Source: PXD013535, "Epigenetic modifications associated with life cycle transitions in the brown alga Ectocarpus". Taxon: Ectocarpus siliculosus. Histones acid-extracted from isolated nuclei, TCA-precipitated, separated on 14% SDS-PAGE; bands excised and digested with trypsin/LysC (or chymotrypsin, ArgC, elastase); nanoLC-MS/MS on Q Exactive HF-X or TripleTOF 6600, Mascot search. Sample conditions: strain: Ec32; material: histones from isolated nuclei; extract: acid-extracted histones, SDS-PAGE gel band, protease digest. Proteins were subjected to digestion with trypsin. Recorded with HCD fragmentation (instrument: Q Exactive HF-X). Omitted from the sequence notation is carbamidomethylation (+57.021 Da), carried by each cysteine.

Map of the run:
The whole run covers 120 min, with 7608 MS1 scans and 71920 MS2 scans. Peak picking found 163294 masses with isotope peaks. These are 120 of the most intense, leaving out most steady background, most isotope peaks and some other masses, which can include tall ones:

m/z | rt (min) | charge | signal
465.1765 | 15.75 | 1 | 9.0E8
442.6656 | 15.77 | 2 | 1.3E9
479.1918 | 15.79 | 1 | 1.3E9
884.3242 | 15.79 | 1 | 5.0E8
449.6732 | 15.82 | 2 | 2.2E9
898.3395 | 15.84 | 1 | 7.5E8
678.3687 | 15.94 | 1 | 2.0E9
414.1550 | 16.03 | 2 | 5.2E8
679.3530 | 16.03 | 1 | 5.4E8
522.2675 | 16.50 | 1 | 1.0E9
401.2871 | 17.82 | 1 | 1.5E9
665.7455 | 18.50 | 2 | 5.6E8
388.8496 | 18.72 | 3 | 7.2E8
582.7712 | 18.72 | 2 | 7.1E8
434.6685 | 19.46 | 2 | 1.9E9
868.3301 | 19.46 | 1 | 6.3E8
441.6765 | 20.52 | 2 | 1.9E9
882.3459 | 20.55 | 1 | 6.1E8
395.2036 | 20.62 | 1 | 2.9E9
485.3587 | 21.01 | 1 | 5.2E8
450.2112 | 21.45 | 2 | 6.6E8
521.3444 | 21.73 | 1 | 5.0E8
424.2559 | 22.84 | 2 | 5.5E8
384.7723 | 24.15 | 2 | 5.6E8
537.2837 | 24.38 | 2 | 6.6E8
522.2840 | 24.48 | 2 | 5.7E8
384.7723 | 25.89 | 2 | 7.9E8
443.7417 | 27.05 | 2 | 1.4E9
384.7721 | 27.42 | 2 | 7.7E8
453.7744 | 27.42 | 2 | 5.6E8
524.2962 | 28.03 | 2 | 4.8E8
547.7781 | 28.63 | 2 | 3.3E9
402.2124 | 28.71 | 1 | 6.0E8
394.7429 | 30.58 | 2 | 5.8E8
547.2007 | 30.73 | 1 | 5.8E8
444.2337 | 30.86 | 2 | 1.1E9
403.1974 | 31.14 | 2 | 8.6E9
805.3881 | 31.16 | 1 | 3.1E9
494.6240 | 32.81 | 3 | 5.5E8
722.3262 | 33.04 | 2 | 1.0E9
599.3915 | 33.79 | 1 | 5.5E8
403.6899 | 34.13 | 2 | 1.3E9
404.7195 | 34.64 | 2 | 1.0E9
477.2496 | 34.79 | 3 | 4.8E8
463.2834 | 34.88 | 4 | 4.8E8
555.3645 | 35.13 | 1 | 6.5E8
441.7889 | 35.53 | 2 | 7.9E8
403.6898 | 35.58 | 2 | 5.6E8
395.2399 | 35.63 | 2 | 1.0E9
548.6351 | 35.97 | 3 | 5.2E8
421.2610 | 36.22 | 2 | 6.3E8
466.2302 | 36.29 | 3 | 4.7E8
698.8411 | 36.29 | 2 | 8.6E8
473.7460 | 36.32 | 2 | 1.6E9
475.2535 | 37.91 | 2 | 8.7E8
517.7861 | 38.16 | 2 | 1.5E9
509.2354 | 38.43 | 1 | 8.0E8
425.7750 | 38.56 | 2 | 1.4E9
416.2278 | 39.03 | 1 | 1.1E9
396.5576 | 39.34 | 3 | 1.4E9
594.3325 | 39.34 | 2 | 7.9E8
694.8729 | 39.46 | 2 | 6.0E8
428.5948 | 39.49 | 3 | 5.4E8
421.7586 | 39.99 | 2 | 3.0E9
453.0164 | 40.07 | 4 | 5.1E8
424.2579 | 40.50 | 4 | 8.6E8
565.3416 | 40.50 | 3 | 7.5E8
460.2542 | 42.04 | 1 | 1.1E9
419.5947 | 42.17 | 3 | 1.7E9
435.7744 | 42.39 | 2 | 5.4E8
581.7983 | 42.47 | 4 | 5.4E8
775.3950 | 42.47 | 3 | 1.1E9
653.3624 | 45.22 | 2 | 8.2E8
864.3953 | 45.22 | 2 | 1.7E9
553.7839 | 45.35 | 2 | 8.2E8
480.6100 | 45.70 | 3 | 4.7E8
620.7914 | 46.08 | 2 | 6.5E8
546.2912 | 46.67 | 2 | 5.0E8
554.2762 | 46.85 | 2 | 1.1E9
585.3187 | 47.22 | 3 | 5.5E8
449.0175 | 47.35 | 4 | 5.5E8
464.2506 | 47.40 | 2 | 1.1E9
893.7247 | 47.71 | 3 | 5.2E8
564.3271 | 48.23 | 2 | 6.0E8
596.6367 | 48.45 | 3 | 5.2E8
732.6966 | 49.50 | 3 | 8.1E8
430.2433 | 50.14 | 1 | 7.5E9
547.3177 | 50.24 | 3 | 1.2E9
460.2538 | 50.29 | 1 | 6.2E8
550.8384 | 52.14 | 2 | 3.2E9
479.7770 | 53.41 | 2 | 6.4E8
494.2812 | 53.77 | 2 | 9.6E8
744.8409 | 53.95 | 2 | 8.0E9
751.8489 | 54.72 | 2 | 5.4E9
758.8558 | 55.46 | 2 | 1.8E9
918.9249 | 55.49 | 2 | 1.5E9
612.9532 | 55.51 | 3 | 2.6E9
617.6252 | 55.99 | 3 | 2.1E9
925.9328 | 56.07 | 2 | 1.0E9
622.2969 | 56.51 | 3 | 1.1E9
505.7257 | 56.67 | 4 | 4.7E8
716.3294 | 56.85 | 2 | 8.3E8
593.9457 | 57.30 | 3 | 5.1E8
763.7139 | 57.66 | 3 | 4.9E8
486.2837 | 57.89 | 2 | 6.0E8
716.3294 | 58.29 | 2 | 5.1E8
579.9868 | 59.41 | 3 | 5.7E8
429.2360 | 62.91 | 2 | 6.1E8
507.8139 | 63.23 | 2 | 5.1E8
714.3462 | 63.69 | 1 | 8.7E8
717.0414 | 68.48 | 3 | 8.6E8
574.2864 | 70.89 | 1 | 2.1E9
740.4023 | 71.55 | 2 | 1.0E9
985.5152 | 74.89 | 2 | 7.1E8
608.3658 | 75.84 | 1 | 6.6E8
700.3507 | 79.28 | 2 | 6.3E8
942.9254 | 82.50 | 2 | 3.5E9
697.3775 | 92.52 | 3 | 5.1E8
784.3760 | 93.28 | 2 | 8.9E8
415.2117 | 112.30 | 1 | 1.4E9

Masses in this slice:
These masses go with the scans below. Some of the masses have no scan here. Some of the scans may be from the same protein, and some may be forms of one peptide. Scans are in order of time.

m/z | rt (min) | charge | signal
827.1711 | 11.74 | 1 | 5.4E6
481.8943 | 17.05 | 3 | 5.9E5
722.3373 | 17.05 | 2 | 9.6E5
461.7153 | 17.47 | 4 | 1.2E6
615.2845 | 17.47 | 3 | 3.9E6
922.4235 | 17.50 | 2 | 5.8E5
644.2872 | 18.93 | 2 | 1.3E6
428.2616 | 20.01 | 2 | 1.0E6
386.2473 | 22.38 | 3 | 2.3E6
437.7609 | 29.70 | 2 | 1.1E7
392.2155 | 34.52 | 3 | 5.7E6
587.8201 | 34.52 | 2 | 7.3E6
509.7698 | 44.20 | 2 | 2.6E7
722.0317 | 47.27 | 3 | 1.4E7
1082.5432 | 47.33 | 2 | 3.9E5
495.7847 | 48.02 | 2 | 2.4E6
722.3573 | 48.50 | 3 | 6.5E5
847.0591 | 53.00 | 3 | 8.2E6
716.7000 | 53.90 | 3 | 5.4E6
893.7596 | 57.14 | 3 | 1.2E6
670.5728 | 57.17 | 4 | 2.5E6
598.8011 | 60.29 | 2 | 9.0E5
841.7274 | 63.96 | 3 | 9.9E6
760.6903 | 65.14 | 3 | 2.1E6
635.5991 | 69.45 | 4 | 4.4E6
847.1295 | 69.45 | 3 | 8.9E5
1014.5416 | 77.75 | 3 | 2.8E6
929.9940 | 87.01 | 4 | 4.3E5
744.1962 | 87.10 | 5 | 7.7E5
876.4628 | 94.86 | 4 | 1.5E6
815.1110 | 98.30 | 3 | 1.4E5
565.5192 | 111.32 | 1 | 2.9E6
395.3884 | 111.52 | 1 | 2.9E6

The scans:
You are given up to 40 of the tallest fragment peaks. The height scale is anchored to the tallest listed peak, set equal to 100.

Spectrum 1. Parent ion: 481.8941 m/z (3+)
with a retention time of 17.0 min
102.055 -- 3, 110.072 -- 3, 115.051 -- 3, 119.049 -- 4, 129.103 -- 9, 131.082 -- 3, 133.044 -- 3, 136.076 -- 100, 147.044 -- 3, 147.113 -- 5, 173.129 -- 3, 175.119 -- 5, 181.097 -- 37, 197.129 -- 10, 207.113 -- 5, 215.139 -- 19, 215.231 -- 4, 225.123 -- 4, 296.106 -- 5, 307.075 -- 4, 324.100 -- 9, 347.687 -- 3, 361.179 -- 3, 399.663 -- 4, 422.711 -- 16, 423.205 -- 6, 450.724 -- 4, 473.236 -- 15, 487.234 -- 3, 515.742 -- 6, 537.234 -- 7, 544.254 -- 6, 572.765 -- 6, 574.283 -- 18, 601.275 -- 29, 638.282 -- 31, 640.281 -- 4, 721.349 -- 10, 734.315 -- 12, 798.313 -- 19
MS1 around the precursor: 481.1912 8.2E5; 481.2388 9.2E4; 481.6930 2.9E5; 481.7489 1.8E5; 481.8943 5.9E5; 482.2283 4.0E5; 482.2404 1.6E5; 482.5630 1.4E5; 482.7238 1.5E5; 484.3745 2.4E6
Interpretation: EIGGGGEGGGGGGGGGRR
Certainty: probable, 90%
Source protein: RRM domain-containing protein (Esi_0283_0009, D8LK87)
Peaks accounted for:
a1	102.055
y1	175.119
a2	215.139
b2-H2O	225.123
y11++	422.711
y12++	487.234
y13++	515.742
y14++	544.254
y15++	572.765
y16++	601.275

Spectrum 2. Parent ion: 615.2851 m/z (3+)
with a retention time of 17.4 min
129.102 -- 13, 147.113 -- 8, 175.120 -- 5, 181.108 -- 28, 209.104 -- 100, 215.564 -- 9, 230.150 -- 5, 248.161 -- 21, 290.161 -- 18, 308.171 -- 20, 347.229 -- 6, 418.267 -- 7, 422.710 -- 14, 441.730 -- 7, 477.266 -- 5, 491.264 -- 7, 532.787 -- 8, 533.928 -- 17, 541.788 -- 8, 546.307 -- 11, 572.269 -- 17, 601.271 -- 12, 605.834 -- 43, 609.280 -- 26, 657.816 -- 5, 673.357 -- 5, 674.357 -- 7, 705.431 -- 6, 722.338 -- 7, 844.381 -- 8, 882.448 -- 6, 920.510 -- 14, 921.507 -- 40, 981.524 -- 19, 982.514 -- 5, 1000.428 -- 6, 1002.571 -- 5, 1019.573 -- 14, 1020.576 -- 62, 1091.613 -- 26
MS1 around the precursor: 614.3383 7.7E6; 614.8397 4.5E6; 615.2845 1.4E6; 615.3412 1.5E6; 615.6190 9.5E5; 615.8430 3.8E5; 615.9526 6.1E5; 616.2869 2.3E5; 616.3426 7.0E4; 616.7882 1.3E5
Compared with scan 1, this peptide measures about 400.17 Da heavier. The peaks in common include that scan's y1, y11++ and y16++.
Interpretation: EDREIGGGGEGGGGGGGGGRR
Certainty: probable, 90%
Source protein: RRM domain-containing protein (Esi_0283_0009, D8LK87)
Peaks accounted for:
y1	175.120
y11++	422.710
y19+++	533.928
y20+++	572.269
y16++	601.271
p-H2O+++	609.280
y17++	657.816
y8	673.357
y18++	722.338
b10	1000.428

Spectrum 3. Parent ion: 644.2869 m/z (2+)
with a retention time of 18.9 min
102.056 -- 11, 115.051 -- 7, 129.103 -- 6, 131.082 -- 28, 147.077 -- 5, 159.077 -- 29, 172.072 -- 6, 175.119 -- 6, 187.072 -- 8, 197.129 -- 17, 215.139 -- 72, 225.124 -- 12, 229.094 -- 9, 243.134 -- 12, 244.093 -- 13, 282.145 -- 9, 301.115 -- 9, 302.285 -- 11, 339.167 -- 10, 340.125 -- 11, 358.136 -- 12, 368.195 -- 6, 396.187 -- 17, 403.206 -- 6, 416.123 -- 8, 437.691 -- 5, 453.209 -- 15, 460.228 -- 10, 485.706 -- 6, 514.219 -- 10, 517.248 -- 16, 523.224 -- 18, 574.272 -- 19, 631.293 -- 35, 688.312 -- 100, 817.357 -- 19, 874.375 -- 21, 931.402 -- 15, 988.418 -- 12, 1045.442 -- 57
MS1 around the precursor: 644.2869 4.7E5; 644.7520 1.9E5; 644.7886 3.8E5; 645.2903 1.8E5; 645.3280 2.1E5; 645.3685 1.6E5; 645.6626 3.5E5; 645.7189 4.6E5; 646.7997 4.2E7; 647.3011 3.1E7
Compared with scan 1, the neutral mass is about 156.10 Da lighter. Recurring here: that scan's y1. Moved by the same mass, divided by the ion's charge: scan 1's y13++ to 437.691 (y12++ here), y16++ to 523.224 (y15++ here).
Interpretation: EIGGGGEGGGGGGGGGR
Certainty: confident, 99%
Source protein: RRM domain-containing protein (Esi_0283_0009, D8LK87)
Peaks accounted for:
a1	102.056
internal GG	115.051
internal GE-CO	159.077
internal GGG	172.072
y1	175.119
internal GE	187.072
a2	215.139
b2-H2O	225.124
internal GGGG	229.094
b2	243.134
internal GGE	244.093
b3-H2O	282.145
internal GGGE	301.115
b4-H2O	339.167
b5-H2O	396.187
y5	403.206
y12++	437.691
b6-H2O	453.209
y6	460.228
y14-H2O++	485.706
y15-H2O++	514.219
y7	517.248
y15++	523.224
y8	574.272
y9	631.293
y10	688.312
y11	817.357
y12	874.375
y13	931.402
y14	988.418
y15	1045.442

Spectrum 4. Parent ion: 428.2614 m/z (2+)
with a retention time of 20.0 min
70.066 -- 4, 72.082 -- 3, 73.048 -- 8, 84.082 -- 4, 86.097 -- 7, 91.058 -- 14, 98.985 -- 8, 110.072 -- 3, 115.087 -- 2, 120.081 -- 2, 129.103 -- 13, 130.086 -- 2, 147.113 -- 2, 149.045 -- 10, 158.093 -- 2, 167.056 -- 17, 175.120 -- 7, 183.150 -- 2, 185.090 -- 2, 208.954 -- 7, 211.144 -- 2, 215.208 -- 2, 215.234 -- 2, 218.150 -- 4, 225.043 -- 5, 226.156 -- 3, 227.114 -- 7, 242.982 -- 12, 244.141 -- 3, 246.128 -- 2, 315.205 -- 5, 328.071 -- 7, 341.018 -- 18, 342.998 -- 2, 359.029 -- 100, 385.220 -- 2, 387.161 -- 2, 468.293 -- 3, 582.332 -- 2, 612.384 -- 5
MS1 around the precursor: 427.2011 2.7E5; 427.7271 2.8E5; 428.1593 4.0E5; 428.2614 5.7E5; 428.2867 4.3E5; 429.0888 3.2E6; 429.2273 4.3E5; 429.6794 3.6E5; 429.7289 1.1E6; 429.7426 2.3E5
Interpretation: SRPIQVR
Certainty: possible, 40%
Source protein: RRM domain-containing protein (Esi_0283_0009, D8LK87), if the peptide is right
Peaks accounted for:
imm(P)	70.066
imm(V)	72.082
imm(L/I)	86.097
y1-NH3	158.093
y1	175.120
b2-NH3	227.114
b2	244.141
y3-NH3	385.220
b5	582.332
y5	612.384

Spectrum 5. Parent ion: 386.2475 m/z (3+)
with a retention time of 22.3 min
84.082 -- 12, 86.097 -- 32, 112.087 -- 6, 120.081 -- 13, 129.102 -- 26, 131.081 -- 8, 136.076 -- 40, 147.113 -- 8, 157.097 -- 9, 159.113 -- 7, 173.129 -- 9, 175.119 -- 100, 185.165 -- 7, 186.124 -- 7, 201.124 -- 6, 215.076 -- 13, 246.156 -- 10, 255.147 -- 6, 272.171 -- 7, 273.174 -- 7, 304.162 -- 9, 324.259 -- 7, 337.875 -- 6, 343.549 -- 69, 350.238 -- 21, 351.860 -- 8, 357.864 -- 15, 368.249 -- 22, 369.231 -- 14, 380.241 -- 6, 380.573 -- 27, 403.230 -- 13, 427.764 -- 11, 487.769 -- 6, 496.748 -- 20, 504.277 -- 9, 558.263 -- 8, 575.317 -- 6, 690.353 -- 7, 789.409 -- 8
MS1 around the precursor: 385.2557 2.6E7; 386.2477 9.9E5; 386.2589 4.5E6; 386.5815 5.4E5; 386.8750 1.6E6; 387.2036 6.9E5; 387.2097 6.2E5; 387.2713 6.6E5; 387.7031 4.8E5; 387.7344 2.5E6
Interpretation: no reliable match

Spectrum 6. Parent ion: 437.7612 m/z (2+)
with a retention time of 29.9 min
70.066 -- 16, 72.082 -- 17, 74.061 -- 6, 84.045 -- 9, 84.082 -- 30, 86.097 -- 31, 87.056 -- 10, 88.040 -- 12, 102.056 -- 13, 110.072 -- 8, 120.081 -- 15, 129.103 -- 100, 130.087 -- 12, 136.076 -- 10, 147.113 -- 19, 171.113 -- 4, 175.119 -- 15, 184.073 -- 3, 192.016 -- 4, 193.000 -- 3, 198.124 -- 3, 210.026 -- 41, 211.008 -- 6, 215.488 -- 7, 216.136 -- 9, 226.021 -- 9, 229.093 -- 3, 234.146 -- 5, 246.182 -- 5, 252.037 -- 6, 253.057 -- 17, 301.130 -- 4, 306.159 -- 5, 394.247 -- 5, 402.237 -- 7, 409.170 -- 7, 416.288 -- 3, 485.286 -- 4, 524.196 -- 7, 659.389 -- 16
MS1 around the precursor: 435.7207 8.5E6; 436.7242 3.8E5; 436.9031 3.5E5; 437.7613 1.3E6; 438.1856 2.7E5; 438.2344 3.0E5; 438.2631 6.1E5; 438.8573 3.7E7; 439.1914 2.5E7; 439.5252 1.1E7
Interpretation: SKGWGLVK
Certainty: confident, 99%
Source protein: RRM domain-containing protein (Esi_0283_0009, D8LK87)
Peaks accounted for:
imm(V)	72.082
imm(K-NH3)	84.082
imm(L/I)	86.097
y1-H2O	129.103
y1-NH3	130.087
y1	147.113
b2-H2O	198.124
b2	216.136
y2	246.182
internal GWG	301.130
y7++	394.247
y4	416.288
y6	659.389

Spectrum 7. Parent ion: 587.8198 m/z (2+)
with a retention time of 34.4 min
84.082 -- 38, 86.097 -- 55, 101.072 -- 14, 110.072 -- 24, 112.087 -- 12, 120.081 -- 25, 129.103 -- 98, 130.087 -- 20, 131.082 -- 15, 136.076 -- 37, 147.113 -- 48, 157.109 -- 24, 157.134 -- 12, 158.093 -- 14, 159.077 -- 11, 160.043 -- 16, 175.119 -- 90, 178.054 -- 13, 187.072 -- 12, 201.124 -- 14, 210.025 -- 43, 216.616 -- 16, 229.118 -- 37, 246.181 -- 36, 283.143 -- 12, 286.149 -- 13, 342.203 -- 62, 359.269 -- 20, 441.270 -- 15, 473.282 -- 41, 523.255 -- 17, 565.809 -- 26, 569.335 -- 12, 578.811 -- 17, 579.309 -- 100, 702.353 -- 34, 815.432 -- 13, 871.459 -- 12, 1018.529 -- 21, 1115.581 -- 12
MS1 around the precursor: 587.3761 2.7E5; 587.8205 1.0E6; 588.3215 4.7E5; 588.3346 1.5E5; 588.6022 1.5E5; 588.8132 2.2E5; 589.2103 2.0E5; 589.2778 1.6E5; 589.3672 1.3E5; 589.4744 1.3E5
Interpretation: RFATPELGQR
Certainty: confident, 99%
Source protein: RRM domain-containing protein (Esi_0283_0009, D8LK87)
Peaks accounted for:
imm(L/I)	86.097
imm(Q)	101.072
imm(R-NH3)	112.087
imm(F)	120.081
y1-H2O	157.109
y1-NH3	158.093
y1	175.119
y2-NH3	286.149
y4	473.282
p-H2O++	578.811
p-NH3++	579.309
b6	702.353
b7	815.432
y8	871.459
y9	1018.529

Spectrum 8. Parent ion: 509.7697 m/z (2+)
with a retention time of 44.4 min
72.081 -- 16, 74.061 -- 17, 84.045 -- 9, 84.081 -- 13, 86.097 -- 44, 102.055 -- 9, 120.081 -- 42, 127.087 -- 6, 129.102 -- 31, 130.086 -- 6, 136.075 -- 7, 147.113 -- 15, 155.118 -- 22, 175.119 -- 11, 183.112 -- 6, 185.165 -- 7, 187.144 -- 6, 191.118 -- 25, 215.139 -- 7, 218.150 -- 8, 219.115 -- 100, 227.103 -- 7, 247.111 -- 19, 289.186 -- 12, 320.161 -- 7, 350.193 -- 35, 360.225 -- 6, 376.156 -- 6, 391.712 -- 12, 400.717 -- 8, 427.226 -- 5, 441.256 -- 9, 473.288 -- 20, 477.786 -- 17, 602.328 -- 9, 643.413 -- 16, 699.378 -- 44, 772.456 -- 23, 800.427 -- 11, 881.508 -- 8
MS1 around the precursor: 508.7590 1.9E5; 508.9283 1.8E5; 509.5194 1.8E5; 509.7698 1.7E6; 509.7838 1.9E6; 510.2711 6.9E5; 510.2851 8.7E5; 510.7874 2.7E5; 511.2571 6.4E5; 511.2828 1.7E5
Interpretation: FATPELGQR
Certainty: confident, 99%
Source protein: RRM domain-containing protein (Esi_0283_0009, D8LK87)
Peaks accounted for:
imm(T)	74.061
imm(E-H2O)	84.045
imm(L/I)	86.097
imm(E)	102.055
imm(F)	120.081
y1	175.119
a2	191.118
b2	219.115
internal PE	227.103
b3	320.161
y6++	350.193
y7-H2O++	391.712
y7++	400.717
y8-H2O++	427.226
y4	473.288
y5	602.328
y6	699.378
y7	800.427
Probably co-isolated: M[+15.9949]VEGILAAAK/2 at m/z 509.78, with y1 147.113, y2 218.150, b2 247.111, y3 289.186, y4 360.225, b3 376.156, y7 643.413, y8 772.456

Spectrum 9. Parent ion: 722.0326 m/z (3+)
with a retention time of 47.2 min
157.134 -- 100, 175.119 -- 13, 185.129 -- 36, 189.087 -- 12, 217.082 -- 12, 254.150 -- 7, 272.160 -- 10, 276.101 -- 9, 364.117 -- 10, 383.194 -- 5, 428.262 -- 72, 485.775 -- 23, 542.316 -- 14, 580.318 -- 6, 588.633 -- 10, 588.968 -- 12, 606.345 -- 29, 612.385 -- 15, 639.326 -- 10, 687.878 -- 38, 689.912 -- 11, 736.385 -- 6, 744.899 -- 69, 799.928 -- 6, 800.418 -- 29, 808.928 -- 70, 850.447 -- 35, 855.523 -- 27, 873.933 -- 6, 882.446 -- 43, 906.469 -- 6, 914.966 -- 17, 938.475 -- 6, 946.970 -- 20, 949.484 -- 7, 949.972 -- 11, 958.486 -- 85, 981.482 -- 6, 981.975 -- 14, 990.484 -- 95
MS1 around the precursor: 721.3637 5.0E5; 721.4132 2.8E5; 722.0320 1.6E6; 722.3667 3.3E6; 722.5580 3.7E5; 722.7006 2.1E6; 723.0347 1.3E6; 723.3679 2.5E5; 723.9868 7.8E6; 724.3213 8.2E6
Interpretation: AISEM[+15.9949]QNYQIDSRPIQVR
Certainty: confident, 99%
Source protein: RRM domain-containing protein (Esi_0283_0009, D8LK87)
Peaks accounted for:
a2	157.134
y1	175.119
b2	185.129
internal SE-CO	189.087
internal SE	217.082
b3-H2O	254.150
b3	272.160
internal M[+15.9949]Q	276.101
internal SEM[+15.9949]	364.117
b4-H2O	383.194
y7++	428.262
y8++	485.775
y9++	542.316
y10++	606.345
y5	612.385
y11++	687.878
y12-NH3++	736.385
y12++	744.899
y13-H2O++	799.928
y13-NH3++	800.418
y13++	808.928
y14-CH4SO++	850.447
y7	855.523
y14-NH3++	873.933
y14++	882.446
y15-CH4SO++	914.966
y15++	946.970
y16-CH4SO++	958.486
y16-H2O++	981.482
y16-NH3++	981.975
y16++	990.484

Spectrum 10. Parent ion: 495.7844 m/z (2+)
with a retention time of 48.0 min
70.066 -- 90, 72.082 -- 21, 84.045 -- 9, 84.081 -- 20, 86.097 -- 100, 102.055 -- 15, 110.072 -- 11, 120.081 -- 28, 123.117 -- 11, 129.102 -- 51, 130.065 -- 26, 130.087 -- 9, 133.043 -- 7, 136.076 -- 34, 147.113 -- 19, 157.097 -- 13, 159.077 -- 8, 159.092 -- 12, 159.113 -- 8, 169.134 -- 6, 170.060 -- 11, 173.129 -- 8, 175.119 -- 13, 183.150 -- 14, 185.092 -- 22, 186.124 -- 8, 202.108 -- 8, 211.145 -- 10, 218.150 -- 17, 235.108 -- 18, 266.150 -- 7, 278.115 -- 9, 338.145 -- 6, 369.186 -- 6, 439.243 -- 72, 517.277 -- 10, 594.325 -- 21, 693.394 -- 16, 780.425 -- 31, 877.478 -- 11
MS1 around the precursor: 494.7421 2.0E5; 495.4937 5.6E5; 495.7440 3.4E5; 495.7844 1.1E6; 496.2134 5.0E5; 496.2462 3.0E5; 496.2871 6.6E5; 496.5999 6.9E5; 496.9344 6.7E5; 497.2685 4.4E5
Interpretation: IPSVGFATAK
Certainty: confident, 99%
Source protein: Binding (Esi_0064_0015, D8LR87)
Peaks accounted for:
imm(P)	70.066
imm(V)	72.082
imm(K-NH3)	84.081
imm(L/I)	86.097
imm(F)	120.081
y1-H2O	129.102
y1-NH3	130.087
y1	147.113
internal VG	157.097
a2	183.150
internal PS	185.092
b2	211.145
y2	218.150
y9++	439.243
y6	594.325
y7	693.394
y8	780.425
y9	877.478

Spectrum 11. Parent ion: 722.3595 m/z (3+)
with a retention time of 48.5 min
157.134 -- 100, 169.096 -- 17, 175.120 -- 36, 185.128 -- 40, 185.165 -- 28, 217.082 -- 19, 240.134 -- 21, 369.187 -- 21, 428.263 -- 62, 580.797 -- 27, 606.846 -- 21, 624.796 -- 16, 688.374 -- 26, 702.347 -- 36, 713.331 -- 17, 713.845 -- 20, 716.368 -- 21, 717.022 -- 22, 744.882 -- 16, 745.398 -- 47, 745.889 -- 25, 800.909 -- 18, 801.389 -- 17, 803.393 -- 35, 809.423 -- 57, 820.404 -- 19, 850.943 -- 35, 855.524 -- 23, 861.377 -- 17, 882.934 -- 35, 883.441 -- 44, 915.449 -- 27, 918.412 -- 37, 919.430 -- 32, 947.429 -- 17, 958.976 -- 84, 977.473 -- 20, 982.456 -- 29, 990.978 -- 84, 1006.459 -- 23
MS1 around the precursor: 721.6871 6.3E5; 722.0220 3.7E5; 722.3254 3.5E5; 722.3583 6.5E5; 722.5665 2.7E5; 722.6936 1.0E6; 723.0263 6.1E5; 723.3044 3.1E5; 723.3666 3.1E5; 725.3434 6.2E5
Relative to scan 9, this peptide measures about 0.98 Da heavier. Recurring here: that scan's b2, y1, y7 and y7++. Moved by the same mass, divided by the ion's charge: scan 9's y10++ to 606.846, y11++ to 688.374, y12++ to 745.398, y13++ to 809.423, y14++ to 882.934.
Interpretation: AISEM[+15.9949]QNYQ[+0.9840]IDSRPIQVR
Certainty: probable, 85%
Source protein: RRM domain-containing protein (Esi_0283_0009, D8LK87)
Peaks accounted for:
a2	157.134
y1	175.120
b2	185.128
internal SE	217.082
y7++	428.263
y10++	606.846
y11++	688.374
p-H2O+++	716.368
y12++	745.398
y13-NH3++	800.909
y13++	809.423
y14-CH4SO++	850.943
y7	855.524
y14++	882.934
y14++ M+1	883.441
y16-CH4SO++	958.976
y16-NH3++	982.456
y16++	990.978

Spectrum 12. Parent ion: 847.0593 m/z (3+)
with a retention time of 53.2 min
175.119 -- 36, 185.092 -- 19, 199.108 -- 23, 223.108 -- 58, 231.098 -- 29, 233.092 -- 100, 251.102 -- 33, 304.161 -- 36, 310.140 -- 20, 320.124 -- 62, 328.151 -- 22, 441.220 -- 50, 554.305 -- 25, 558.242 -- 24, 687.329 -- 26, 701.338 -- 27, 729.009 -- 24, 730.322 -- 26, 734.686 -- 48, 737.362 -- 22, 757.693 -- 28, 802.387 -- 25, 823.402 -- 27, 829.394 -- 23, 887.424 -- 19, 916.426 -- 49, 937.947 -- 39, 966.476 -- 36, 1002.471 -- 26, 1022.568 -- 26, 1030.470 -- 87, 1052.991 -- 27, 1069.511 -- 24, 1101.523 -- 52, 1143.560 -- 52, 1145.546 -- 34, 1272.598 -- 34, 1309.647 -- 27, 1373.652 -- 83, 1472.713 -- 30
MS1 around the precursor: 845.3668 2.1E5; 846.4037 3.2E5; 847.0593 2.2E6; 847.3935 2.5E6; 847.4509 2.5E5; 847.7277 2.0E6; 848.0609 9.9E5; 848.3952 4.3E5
Interpretation: YSSPTETETAVTELNNTM[+15.9949]LHER
Certainty: confident, 99%
Source protein: RRM domain-containing protein (Esi_0283_0009, D8LK87)
Peaks accounted for:
y1	175.119
internal SP	185.092
internal PT	199.108
a2	223.108
internal TE	231.098
b2-H2O	233.092
b2	251.102
y2	304.161
a3	310.140
b3-H2O	320.124
internal PTE	328.151
y3	441.220
y4	554.305
internal PTETE	558.242
y11++	687.329
y5	701.338
y19+++	734.686
y6	802.387
y15++	887.424
y7	916.426
y16++	937.947
y8-CH4SO	966.476
y17++	1002.471
y8	1030.470
y18++	1052.991
y19++	1101.523
y9	1143.560
y10	1272.598
y11-CH4SO	1309.647
y11	1373.652
y12	1472.713

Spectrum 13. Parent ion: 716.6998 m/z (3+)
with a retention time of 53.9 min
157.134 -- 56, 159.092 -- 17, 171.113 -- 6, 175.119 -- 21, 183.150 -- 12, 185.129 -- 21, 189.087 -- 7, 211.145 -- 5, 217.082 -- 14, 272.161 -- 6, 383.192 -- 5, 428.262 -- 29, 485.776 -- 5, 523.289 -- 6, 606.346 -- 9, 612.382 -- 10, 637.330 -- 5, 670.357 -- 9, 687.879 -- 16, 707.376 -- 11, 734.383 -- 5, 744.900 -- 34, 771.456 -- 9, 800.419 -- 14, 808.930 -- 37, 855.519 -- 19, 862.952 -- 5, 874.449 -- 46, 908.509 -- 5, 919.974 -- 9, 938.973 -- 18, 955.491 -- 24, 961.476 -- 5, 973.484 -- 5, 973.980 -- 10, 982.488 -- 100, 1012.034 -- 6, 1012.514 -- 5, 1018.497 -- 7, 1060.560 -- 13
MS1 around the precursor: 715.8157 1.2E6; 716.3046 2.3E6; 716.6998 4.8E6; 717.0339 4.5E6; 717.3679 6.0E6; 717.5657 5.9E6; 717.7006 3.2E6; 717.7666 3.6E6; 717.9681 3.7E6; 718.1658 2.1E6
Against scan 9, this peptide measures about 16.00 Da lighter. Recurring here: scan 9's y5, y7, y7++, y8++, y10++, y11++, y12++ and y13++. Moved by the same mass, divided by the ion's charge: that scan's y14++ to 874.449, y15++ to 938.973, y16++ to 982.488.
Interpretation: AISEMQNYQIDSRPIQVR
Certainty: confident, 99%
Source protein: RRM domain-containing protein (Esi_0283_0009, D8LK87)
Peaks accounted for:
a2	157.134
y1	175.119
internal PI-CO	183.150
b2	185.129
internal SE-CO	189.087
internal PI	211.145
internal SE	217.082
b3	272.161
b4-H2O	383.192
y7++	428.262
y8++	485.776
y10++	606.346
y5	612.382
y11++	687.879
y12++	744.900
y13-NH3++	800.419
y13++	808.930
y7	855.519
y14++	874.449
y15++	938.973
y16-H2O++	973.484
y16-NH3++	973.980
y16++	982.488
Probably co-isolated: TPPAGVFYQGWSATPIANGSLGHDIHHPRGDAKK/5 at m/z 717.37, with b6 523.289, b7 670.357, y8 908.509, b9 961.476, b10 1018.497

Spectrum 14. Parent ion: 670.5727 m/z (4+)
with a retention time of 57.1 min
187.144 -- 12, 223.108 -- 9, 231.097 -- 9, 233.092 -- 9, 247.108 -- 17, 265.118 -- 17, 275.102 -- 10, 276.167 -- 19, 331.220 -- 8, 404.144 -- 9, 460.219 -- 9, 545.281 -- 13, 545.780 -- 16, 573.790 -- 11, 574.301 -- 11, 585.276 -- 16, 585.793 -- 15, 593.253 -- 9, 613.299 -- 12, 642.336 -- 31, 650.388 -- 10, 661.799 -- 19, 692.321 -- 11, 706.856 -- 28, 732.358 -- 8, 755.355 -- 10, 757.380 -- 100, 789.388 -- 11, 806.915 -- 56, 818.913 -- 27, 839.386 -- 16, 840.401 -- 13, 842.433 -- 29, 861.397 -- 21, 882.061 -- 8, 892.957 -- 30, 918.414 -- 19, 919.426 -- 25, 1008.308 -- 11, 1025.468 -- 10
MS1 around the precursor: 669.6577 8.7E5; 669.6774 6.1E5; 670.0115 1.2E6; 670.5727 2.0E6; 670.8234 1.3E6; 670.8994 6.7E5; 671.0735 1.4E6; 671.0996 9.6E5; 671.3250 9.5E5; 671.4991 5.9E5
Interpretation: YSSPTETETAVTELNNTMLHERR
Certainty: probable, 90%
Source protein: RRM domain-containing protein (Esi_0283_0009, D8LK87)
Peaks accounted for:
a2	223.108
internal TE	231.097
b2-H2O	233.092
y2	331.220
internal NTML	460.219
y9++	585.793
y10++	642.336
y11++	706.856
y12++	757.380
y13++	806.915
y14++	842.433
y15++	892.957
Probably co-isolated: KSIGLPEEKWFVSDDTR/3 at m/z 669.68, with y2 276.167, y5 593.253, y6 692.321, y7 839.386, y8 1025.468

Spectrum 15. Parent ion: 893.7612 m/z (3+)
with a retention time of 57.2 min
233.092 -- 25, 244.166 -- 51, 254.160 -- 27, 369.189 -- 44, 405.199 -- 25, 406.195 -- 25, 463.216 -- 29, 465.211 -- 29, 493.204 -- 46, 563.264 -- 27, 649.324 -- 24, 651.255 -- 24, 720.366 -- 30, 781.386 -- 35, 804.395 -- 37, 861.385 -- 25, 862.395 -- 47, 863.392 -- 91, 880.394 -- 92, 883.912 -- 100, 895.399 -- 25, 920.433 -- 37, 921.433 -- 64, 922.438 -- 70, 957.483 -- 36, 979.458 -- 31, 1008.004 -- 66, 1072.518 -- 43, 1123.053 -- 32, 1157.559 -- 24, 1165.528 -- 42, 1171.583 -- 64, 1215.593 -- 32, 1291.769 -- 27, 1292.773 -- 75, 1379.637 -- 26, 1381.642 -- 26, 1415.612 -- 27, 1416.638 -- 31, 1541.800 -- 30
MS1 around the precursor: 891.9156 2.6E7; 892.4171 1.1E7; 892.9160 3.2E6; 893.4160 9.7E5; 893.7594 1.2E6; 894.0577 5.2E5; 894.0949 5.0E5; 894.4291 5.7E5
Compared with scan 12, this peptide measures about 140.11 Da heavier. Shifted by that mass, divided by the ion's charge: scan 12's y15++ to 957.483 (y16++ here), y16++ to 1008.004 (y17++ here), y17++ to 1072.518 (y18++ here), y18++ to 1123.053 (y19++ here), y19++ to 1171.583 (y20++ here).
Interpretation: YSSPTETETAVTELNNTMLHERR
Certainty: possible, 60%
Source protein: RRM domain-containing protein (Esi_0283_0009, D8LK87), if the peptide is right
Peaks accounted for:
b2-H2O	233.092
y20+++	781.386
y16++	957.483
y17++	1008.004
y18++	1072.518
y19++	1123.053
y20++	1171.583

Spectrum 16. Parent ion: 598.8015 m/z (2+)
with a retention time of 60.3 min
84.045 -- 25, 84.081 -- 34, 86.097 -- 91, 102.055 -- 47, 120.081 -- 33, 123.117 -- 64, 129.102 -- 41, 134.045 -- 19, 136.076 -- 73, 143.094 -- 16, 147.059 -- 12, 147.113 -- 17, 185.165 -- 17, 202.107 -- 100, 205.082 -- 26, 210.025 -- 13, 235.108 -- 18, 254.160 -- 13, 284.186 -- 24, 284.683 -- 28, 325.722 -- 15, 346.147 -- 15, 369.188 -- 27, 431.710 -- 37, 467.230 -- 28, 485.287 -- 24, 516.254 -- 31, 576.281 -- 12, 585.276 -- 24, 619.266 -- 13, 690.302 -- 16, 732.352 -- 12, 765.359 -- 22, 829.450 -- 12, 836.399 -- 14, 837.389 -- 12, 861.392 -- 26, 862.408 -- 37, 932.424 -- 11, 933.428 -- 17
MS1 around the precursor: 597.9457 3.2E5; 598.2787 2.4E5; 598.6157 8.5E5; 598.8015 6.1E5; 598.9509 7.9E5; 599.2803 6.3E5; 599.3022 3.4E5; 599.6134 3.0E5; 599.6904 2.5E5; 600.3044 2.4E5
Interpretation: SKGWGLVTYAD
Certainty: likely, 65%
Source protein: RRM domain-containing protein (Esi_0283_0009, D8LK87), if the peptide is right
Peaks accounted for:
imm(K-NH3)	84.081
imm(L/I)	86.097
y1	134.045
imm(Y)	136.076
y2	205.082
b5	516.254
b8	829.450

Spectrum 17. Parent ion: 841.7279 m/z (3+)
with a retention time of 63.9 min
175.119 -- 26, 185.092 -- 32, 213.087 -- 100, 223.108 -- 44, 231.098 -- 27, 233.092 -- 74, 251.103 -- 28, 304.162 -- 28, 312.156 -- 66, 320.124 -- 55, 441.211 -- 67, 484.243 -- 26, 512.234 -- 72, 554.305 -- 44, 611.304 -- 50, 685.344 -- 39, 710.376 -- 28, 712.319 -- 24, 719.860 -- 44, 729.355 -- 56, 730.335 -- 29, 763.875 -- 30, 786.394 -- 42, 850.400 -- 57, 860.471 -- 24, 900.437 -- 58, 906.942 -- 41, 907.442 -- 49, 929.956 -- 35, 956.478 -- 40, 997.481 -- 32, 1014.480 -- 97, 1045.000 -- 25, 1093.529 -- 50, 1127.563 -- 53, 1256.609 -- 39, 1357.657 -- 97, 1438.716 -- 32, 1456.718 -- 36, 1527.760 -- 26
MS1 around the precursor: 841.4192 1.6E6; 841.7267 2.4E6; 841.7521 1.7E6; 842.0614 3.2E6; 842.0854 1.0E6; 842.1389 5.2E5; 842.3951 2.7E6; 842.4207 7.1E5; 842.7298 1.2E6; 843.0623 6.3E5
Against scan 12, the neutral mass is about 15.99 Da lighter. Recurring here: scan 12's b2, y1, y2 and y4. Moved by the same mass: scan 12's y5 to 685.344, y6 to 786.394, y7 to 900.437, y8 to 1014.480, y9 to 1127.563.
Interpretation: YSSPTETETAVTELNNTMLHER
Certainty: confident, 99%
Source protein: RRM domain-containing protein (Esi_0283_0009, D8LK87)
Peaks accounted for:
y1	175.119
internal SP	185.092
internal TE-H2O	213.087
a2	223.108
internal TE	231.098
b2-H2O	233.092
b2	251.103
y2	304.162
b3-H2O	320.124
y4	554.305
y5	685.344
y12-H2O++	719.860
y19+++	729.355
y6	786.394
y7	900.437
y16++	929.956
y8	1014.480
y18++	1045.000
y19++	1093.529
y9	1127.563
y10	1256.609
y11	1357.657
y12-H2O	1438.716
y12	1456.718
y13	1527.760

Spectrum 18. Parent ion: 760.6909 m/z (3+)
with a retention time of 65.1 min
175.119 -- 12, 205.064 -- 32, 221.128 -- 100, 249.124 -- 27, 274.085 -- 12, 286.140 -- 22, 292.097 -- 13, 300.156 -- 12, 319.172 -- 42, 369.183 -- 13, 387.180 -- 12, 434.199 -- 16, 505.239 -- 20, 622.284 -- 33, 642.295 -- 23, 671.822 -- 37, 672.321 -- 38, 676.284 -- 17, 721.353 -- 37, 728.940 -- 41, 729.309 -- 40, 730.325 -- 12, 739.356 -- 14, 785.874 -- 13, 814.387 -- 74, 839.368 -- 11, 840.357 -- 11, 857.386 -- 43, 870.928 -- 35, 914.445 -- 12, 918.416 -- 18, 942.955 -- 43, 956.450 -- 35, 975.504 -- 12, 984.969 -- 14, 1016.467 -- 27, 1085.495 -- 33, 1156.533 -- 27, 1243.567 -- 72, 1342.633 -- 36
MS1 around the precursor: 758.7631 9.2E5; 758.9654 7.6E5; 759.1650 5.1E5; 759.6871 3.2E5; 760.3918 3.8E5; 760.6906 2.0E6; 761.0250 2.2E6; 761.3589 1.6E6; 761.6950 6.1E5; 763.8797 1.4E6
Interpretation: TFM[+15.9949]GSLGEVVSAEVQSHADSGR
Certainty: confident, 99%
Source protein: RRM domain-containing protein (Esi_0283_0009, D8LK87)
Peaks accounted for:
y1	175.119
internal M[+15.9949]G	205.064
a2	221.128
b2	249.124
internal M[+15.9949]GS-H2O	274.085
internal GEV	286.140
internal M[+15.9949]GS	292.097
internal LGE	300.156
y3	319.172
y4	434.199
y5	505.239
y12++	622.284
y6	642.295
y13++	671.822
y13++ M+1	672.321
y14++	721.353
p-CH4SO+++	739.356
y15++	785.874
y16++	814.387
b8	839.368
y8-NH3	840.357
y8	857.386
y17++	870.928
y18++	914.445
y19++	942.955
y9	956.450
y20++	1016.467
y10	1085.495
y11	1156.533
y12	1243.567
y13	1342.633

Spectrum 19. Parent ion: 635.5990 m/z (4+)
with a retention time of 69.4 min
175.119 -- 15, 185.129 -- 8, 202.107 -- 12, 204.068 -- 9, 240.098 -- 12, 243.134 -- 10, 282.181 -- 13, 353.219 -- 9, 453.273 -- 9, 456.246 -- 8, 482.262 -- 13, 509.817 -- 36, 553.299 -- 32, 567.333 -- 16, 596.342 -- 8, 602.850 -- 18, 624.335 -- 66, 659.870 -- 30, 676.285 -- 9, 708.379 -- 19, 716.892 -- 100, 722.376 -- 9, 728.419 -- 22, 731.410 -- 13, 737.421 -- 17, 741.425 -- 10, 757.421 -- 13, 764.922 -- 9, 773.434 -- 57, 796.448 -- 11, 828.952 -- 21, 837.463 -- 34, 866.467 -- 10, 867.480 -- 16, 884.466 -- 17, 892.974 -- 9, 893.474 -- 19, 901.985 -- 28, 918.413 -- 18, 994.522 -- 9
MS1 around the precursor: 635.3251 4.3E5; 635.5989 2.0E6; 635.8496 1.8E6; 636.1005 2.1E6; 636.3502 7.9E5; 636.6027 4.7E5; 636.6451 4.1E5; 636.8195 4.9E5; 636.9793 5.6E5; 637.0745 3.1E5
Interpretation: PAIAEAAIEQLNNADLGGRPIHIR
Certainty: confident, 99%
Source protein: RRM domain-containing protein (Esi_0283_0009, D8LK87)
Peaks accounted for:
y1	175.119
internal AI	185.129
internal IE	243.134
b3	282.181
b4	353.219
y8++	453.273
b5	482.262
y9++	509.817
b6	553.299
y10++	567.333
a7	596.342
y11++	602.850
b7	624.335
y12++	659.870
y13-NH3++	708.379
y13++	716.892
b8	737.421
y14-NH3++	764.922
y14++	773.434
y15-NH3++	828.952
y15++	837.463
b9	866.467
y16-H2O++	892.974
y16-NH3++	893.474
y16++	901.985
b10	994.522

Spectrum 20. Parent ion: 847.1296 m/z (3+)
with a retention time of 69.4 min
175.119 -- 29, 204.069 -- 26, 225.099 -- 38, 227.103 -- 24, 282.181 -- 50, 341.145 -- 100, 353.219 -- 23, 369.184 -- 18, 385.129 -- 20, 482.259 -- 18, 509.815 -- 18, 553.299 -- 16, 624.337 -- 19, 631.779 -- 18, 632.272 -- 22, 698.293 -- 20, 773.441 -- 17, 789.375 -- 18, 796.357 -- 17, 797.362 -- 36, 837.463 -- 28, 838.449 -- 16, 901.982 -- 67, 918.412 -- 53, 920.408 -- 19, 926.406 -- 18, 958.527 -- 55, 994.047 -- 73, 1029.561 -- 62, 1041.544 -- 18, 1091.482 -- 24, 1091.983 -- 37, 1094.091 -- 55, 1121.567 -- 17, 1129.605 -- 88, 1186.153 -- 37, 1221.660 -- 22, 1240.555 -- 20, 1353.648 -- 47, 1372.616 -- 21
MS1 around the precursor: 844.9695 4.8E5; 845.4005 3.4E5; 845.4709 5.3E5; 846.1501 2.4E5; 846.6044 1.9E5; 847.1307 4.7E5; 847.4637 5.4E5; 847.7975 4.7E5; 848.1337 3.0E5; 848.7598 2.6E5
Same neutral mass as scan 19, in a different charge state and at about the same time. Shared peaks include that scan's b5, b6, b7, y1, y9++, y14++, y15++ and y16++.
Interpretation: PAIAEAAIEQLNNADLGGRPIHIR
Certainty: confident, 99%
Source protein: RRM domain-containing protein (Esi_0283_0009, D8LK87)
Peaks accounted for:
y1	175.119
b3	282.181
b4	353.219
b5	482.259
y9++	509.815
b6	553.299
b7	624.337
y14++	773.441
y15++	837.463
y16++	901.982
y17++	958.527
y18++	994.047
y19++	1029.561
y20++	1094.091
y21++	1129.605
y22++	1186.153
b12	1221.660

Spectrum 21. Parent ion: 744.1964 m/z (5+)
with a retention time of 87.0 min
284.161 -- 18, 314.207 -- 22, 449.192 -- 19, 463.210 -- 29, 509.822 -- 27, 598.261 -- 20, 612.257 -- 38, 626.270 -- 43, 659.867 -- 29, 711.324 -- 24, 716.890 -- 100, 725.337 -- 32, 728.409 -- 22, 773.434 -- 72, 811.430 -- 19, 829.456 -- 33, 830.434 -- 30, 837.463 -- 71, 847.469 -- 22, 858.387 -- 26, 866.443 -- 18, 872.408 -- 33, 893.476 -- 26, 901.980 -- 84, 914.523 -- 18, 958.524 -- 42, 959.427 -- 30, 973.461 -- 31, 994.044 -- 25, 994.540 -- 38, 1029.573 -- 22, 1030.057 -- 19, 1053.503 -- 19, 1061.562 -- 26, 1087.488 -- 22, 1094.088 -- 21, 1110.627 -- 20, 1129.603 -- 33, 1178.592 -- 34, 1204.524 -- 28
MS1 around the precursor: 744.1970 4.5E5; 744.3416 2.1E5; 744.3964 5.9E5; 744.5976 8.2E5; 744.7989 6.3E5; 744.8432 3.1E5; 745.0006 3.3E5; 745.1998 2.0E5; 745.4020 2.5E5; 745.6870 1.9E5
Compared with scan 20, the neutral mass is about 1177.58 Da heavier. Recurring here: that scan's y14++, y15++, y16++, y17++, y18++, y19++, y20++ and y21++.
Interpretation: SKGWGLVTYADPAIAEAAIEQLNNADLGGRPIHIR
Certainty: probable, 90%
Source protein: RRM domain-containing protein (Esi_0283_0009, D8LK87)
Peaks accounted for:
internal LVT	314.207
y9++	509.822
y12++	659.867
y13++	716.890
b7	728.409
y14++	773.434
b8	829.456
y15++	837.463
y16-NH3++	893.476
y16++	901.980
y17++	958.524
y18++	994.044
y18++ M+1	994.540
y19++	1029.573
y20++	1094.088
y21++	1129.603
b11	1178.592

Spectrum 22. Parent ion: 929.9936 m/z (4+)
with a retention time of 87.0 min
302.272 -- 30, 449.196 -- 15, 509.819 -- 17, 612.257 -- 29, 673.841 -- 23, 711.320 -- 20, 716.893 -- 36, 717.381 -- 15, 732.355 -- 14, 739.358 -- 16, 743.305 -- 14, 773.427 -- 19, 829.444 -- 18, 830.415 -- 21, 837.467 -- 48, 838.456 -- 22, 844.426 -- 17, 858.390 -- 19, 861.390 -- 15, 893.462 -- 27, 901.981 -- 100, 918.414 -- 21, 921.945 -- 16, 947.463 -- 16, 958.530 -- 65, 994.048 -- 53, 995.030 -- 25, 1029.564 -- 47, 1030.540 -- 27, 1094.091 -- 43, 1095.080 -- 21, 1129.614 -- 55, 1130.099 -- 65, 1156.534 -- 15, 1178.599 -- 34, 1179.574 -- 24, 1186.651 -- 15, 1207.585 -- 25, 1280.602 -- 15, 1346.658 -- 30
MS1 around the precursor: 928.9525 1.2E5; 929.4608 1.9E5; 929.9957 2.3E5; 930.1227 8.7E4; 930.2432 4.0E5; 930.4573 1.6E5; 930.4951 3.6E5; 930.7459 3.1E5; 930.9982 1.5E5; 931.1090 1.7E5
The same neutral mass as scan 21, at another charge and at about the same time. Recurring here: that scan's y14++, y15++, y16++, y17++, y18++, y19++, y20++ and y21++.
Interpretation: SKGWGLVTYADPAIAEAAIEQLNNADLGGRPIHIR
Certainty: probable, 90%
Source protein: RRM domain-containing protein (Esi_0283_0009, D8LK87)
Peaks accounted for:
y9++	509.819
b13++	673.841
y13++	716.893
y14++	773.427
b8	829.444
b16++	830.415
y15++	837.467
y16-NH3++	893.462
y16++	901.981
y17++	958.530
y18++	994.048
y19++	1029.564
y20++	1094.091
y21++	1129.614
b11	1178.599
b13	1346.658

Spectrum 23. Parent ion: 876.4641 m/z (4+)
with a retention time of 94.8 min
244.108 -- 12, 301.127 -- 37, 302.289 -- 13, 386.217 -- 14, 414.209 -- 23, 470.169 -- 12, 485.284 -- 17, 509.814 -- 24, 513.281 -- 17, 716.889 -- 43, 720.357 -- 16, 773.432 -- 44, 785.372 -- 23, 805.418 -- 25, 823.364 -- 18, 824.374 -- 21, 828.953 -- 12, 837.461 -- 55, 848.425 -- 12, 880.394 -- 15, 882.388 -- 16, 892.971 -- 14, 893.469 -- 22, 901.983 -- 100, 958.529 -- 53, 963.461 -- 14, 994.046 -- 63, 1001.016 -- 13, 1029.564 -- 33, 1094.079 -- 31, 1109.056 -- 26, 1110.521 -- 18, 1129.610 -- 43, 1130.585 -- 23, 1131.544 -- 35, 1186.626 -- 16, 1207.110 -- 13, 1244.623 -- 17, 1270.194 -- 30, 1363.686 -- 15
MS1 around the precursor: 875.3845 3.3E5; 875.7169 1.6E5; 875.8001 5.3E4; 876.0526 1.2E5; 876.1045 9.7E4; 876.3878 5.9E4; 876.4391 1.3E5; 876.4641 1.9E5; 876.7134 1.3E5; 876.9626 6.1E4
Interpretation: GWGLVTYADPAIAEAAIEQLNNADLGGRPIHIR via the M+1 peak
Certainty: confident, 99%
Source protein: RRM domain-containing protein (Esi_0283_0009, D8LK87)
Peaks accounted for:
b2	244.108
b3	301.127
a4	386.217
b4	414.209
a5	485.284
y9++	509.814
b5	513.281
y13++	716.889
y14++	773.432
y15-NH3++	828.953
y15++	837.461
b8	848.425
y16-H2O++	892.971
y16-NH3++	893.469
y16++	901.983
y17++	958.529
b9	963.461
y18++	994.046
y19++	1029.564
y20++	1094.079
y21++	1129.610
b11	1131.544
b12	1244.623
y24++	1270.194

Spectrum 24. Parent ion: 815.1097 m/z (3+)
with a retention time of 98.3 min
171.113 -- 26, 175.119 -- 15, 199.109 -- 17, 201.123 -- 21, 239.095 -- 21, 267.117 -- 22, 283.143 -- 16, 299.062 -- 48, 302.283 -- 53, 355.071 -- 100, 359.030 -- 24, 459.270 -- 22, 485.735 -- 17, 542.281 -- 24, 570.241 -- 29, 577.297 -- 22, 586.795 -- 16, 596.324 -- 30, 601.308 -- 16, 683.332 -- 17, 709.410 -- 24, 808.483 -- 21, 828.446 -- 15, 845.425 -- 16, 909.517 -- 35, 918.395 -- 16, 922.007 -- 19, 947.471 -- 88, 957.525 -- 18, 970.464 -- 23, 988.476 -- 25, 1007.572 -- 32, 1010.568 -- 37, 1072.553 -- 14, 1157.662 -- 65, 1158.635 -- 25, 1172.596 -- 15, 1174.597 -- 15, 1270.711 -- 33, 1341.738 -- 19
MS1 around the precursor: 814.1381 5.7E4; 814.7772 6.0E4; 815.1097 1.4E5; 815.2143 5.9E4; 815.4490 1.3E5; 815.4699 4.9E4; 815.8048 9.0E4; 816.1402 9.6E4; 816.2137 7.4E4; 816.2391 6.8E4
Interpretation: unknown

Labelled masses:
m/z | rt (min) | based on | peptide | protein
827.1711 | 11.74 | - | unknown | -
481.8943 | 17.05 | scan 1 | EIGGGGEGGGGGGGGGRR | RRM domain-containing protein (D8LK87)
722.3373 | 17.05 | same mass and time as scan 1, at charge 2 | EIGGGGEGGGGGGGGGRR | RRM domain-containing protein (D8LK87)
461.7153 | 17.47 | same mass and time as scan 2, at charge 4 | EDREIGGGGEGGGGGGGGGRR | RRM domain-containing protein (D8LK87)
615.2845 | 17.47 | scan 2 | EDREIGGGGEGGGGGGGGGRR | RRM domain-containing protein (D8LK87)
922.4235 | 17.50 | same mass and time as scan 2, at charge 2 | EDREIGGGGEGGGGGGGGGRR | RRM domain-containing protein (D8LK87)
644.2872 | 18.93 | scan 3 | EIGGGGEGGGGGGGGGR | RRM domain-containing protein (D8LK87)
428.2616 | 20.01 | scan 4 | SRPIQVR (only a guess) | RRM domain-containing protein (D8LK87), if the peptide is right
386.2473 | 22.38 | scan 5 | unknown | -
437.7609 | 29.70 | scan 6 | SKGWGLVK | RRM domain-containing protein (D8LK87)
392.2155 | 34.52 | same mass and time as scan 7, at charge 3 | RFATPELGQR | RRM domain-containing protein (D8LK87)
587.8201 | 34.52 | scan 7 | RFATPELGQR | RRM domain-containing protein (D8LK87)
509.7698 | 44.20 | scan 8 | FATPELGQR | RRM domain-containing protein (D8LK87)
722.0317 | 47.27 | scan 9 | AISEM[+15.9949]QNYQIDSRPIQVR | RRM domain-containing protein (D8LK87)
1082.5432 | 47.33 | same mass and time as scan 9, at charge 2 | AISEM[+15.9949]QNYQIDSRPIQVR | RRM domain-containing protein (D8LK87)
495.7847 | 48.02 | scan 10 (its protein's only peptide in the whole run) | IPSVGFATAK | Binding (D8LR87) (rests on one peptide)
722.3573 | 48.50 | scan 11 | AISEM[+15.9949]QNYQ[+0.9840]IDSRPIQVR | RRM domain-containing protein (D8LK87)
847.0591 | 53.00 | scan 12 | YSSPTETETAVTELNNTM[+15.9949]LHER | RRM domain-containing protein (D8LK87)
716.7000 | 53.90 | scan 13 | AISEMQNYQIDSRPIQVR | RRM domain-containing protein (D8LK87)
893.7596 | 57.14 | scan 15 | YSSPTETETAVTELNNTMLHERR (uncertain) | RRM domain-containing protein (D8LK87), if the peptide is right
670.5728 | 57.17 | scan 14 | YSSPTETETAVTELNNTMLHERR | RRM domain-containing protein (D8LK87)
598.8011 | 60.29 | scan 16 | SKGWGLVTYAD (uncertain) | RRM domain-containing protein (D8LK87), if the peptide is right
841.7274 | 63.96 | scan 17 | YSSPTETETAVTELNNTMLHER | RRM domain-containing protein (D8LK87)
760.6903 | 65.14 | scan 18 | TFM[+15.9949]GSLGEVVSAEVQSHADSGR | RRM domain-containing protein (D8LK87)
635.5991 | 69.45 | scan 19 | PAIAEAAIEQLNNADLGGRPIHIR | RRM domain-containing protein (D8LK87)
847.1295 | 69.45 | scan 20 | PAIAEAAIEQLNNADLGGRPIHIR | RRM domain-containing protein (D8LK87)
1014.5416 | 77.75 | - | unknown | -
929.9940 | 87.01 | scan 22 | SKGWGLVTYADPAIAEAAIEQLNNADLGGRPIHIR | RRM domain-containing protein (D8LK87)
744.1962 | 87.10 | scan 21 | SKGWGLVTYADPAIAEAAIEQLNNADLGGRPIHIR | RRM domain-containing protein (D8LK87)
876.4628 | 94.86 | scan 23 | GWGLVTYADPAIAEAAIEQLNNADLGGRPIHIR via the M+1 peak | RRM domain-containing protein (D8LK87)
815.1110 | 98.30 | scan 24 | unknown | -
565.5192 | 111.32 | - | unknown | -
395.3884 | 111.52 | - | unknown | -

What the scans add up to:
- Scans 1, 2, 3, 6, 7, 8, 9, 11, 12, 13, 14, 17, 18, 19, 20, 21, 22 and 23: 13 peptides of RRM domain-containing protein (Esi_0283_0009, D8LK87). These scans cover residues 70-126, 183-231 and 324-354 of its 362 residues. Scans 4, 15 and 16 may belong here too.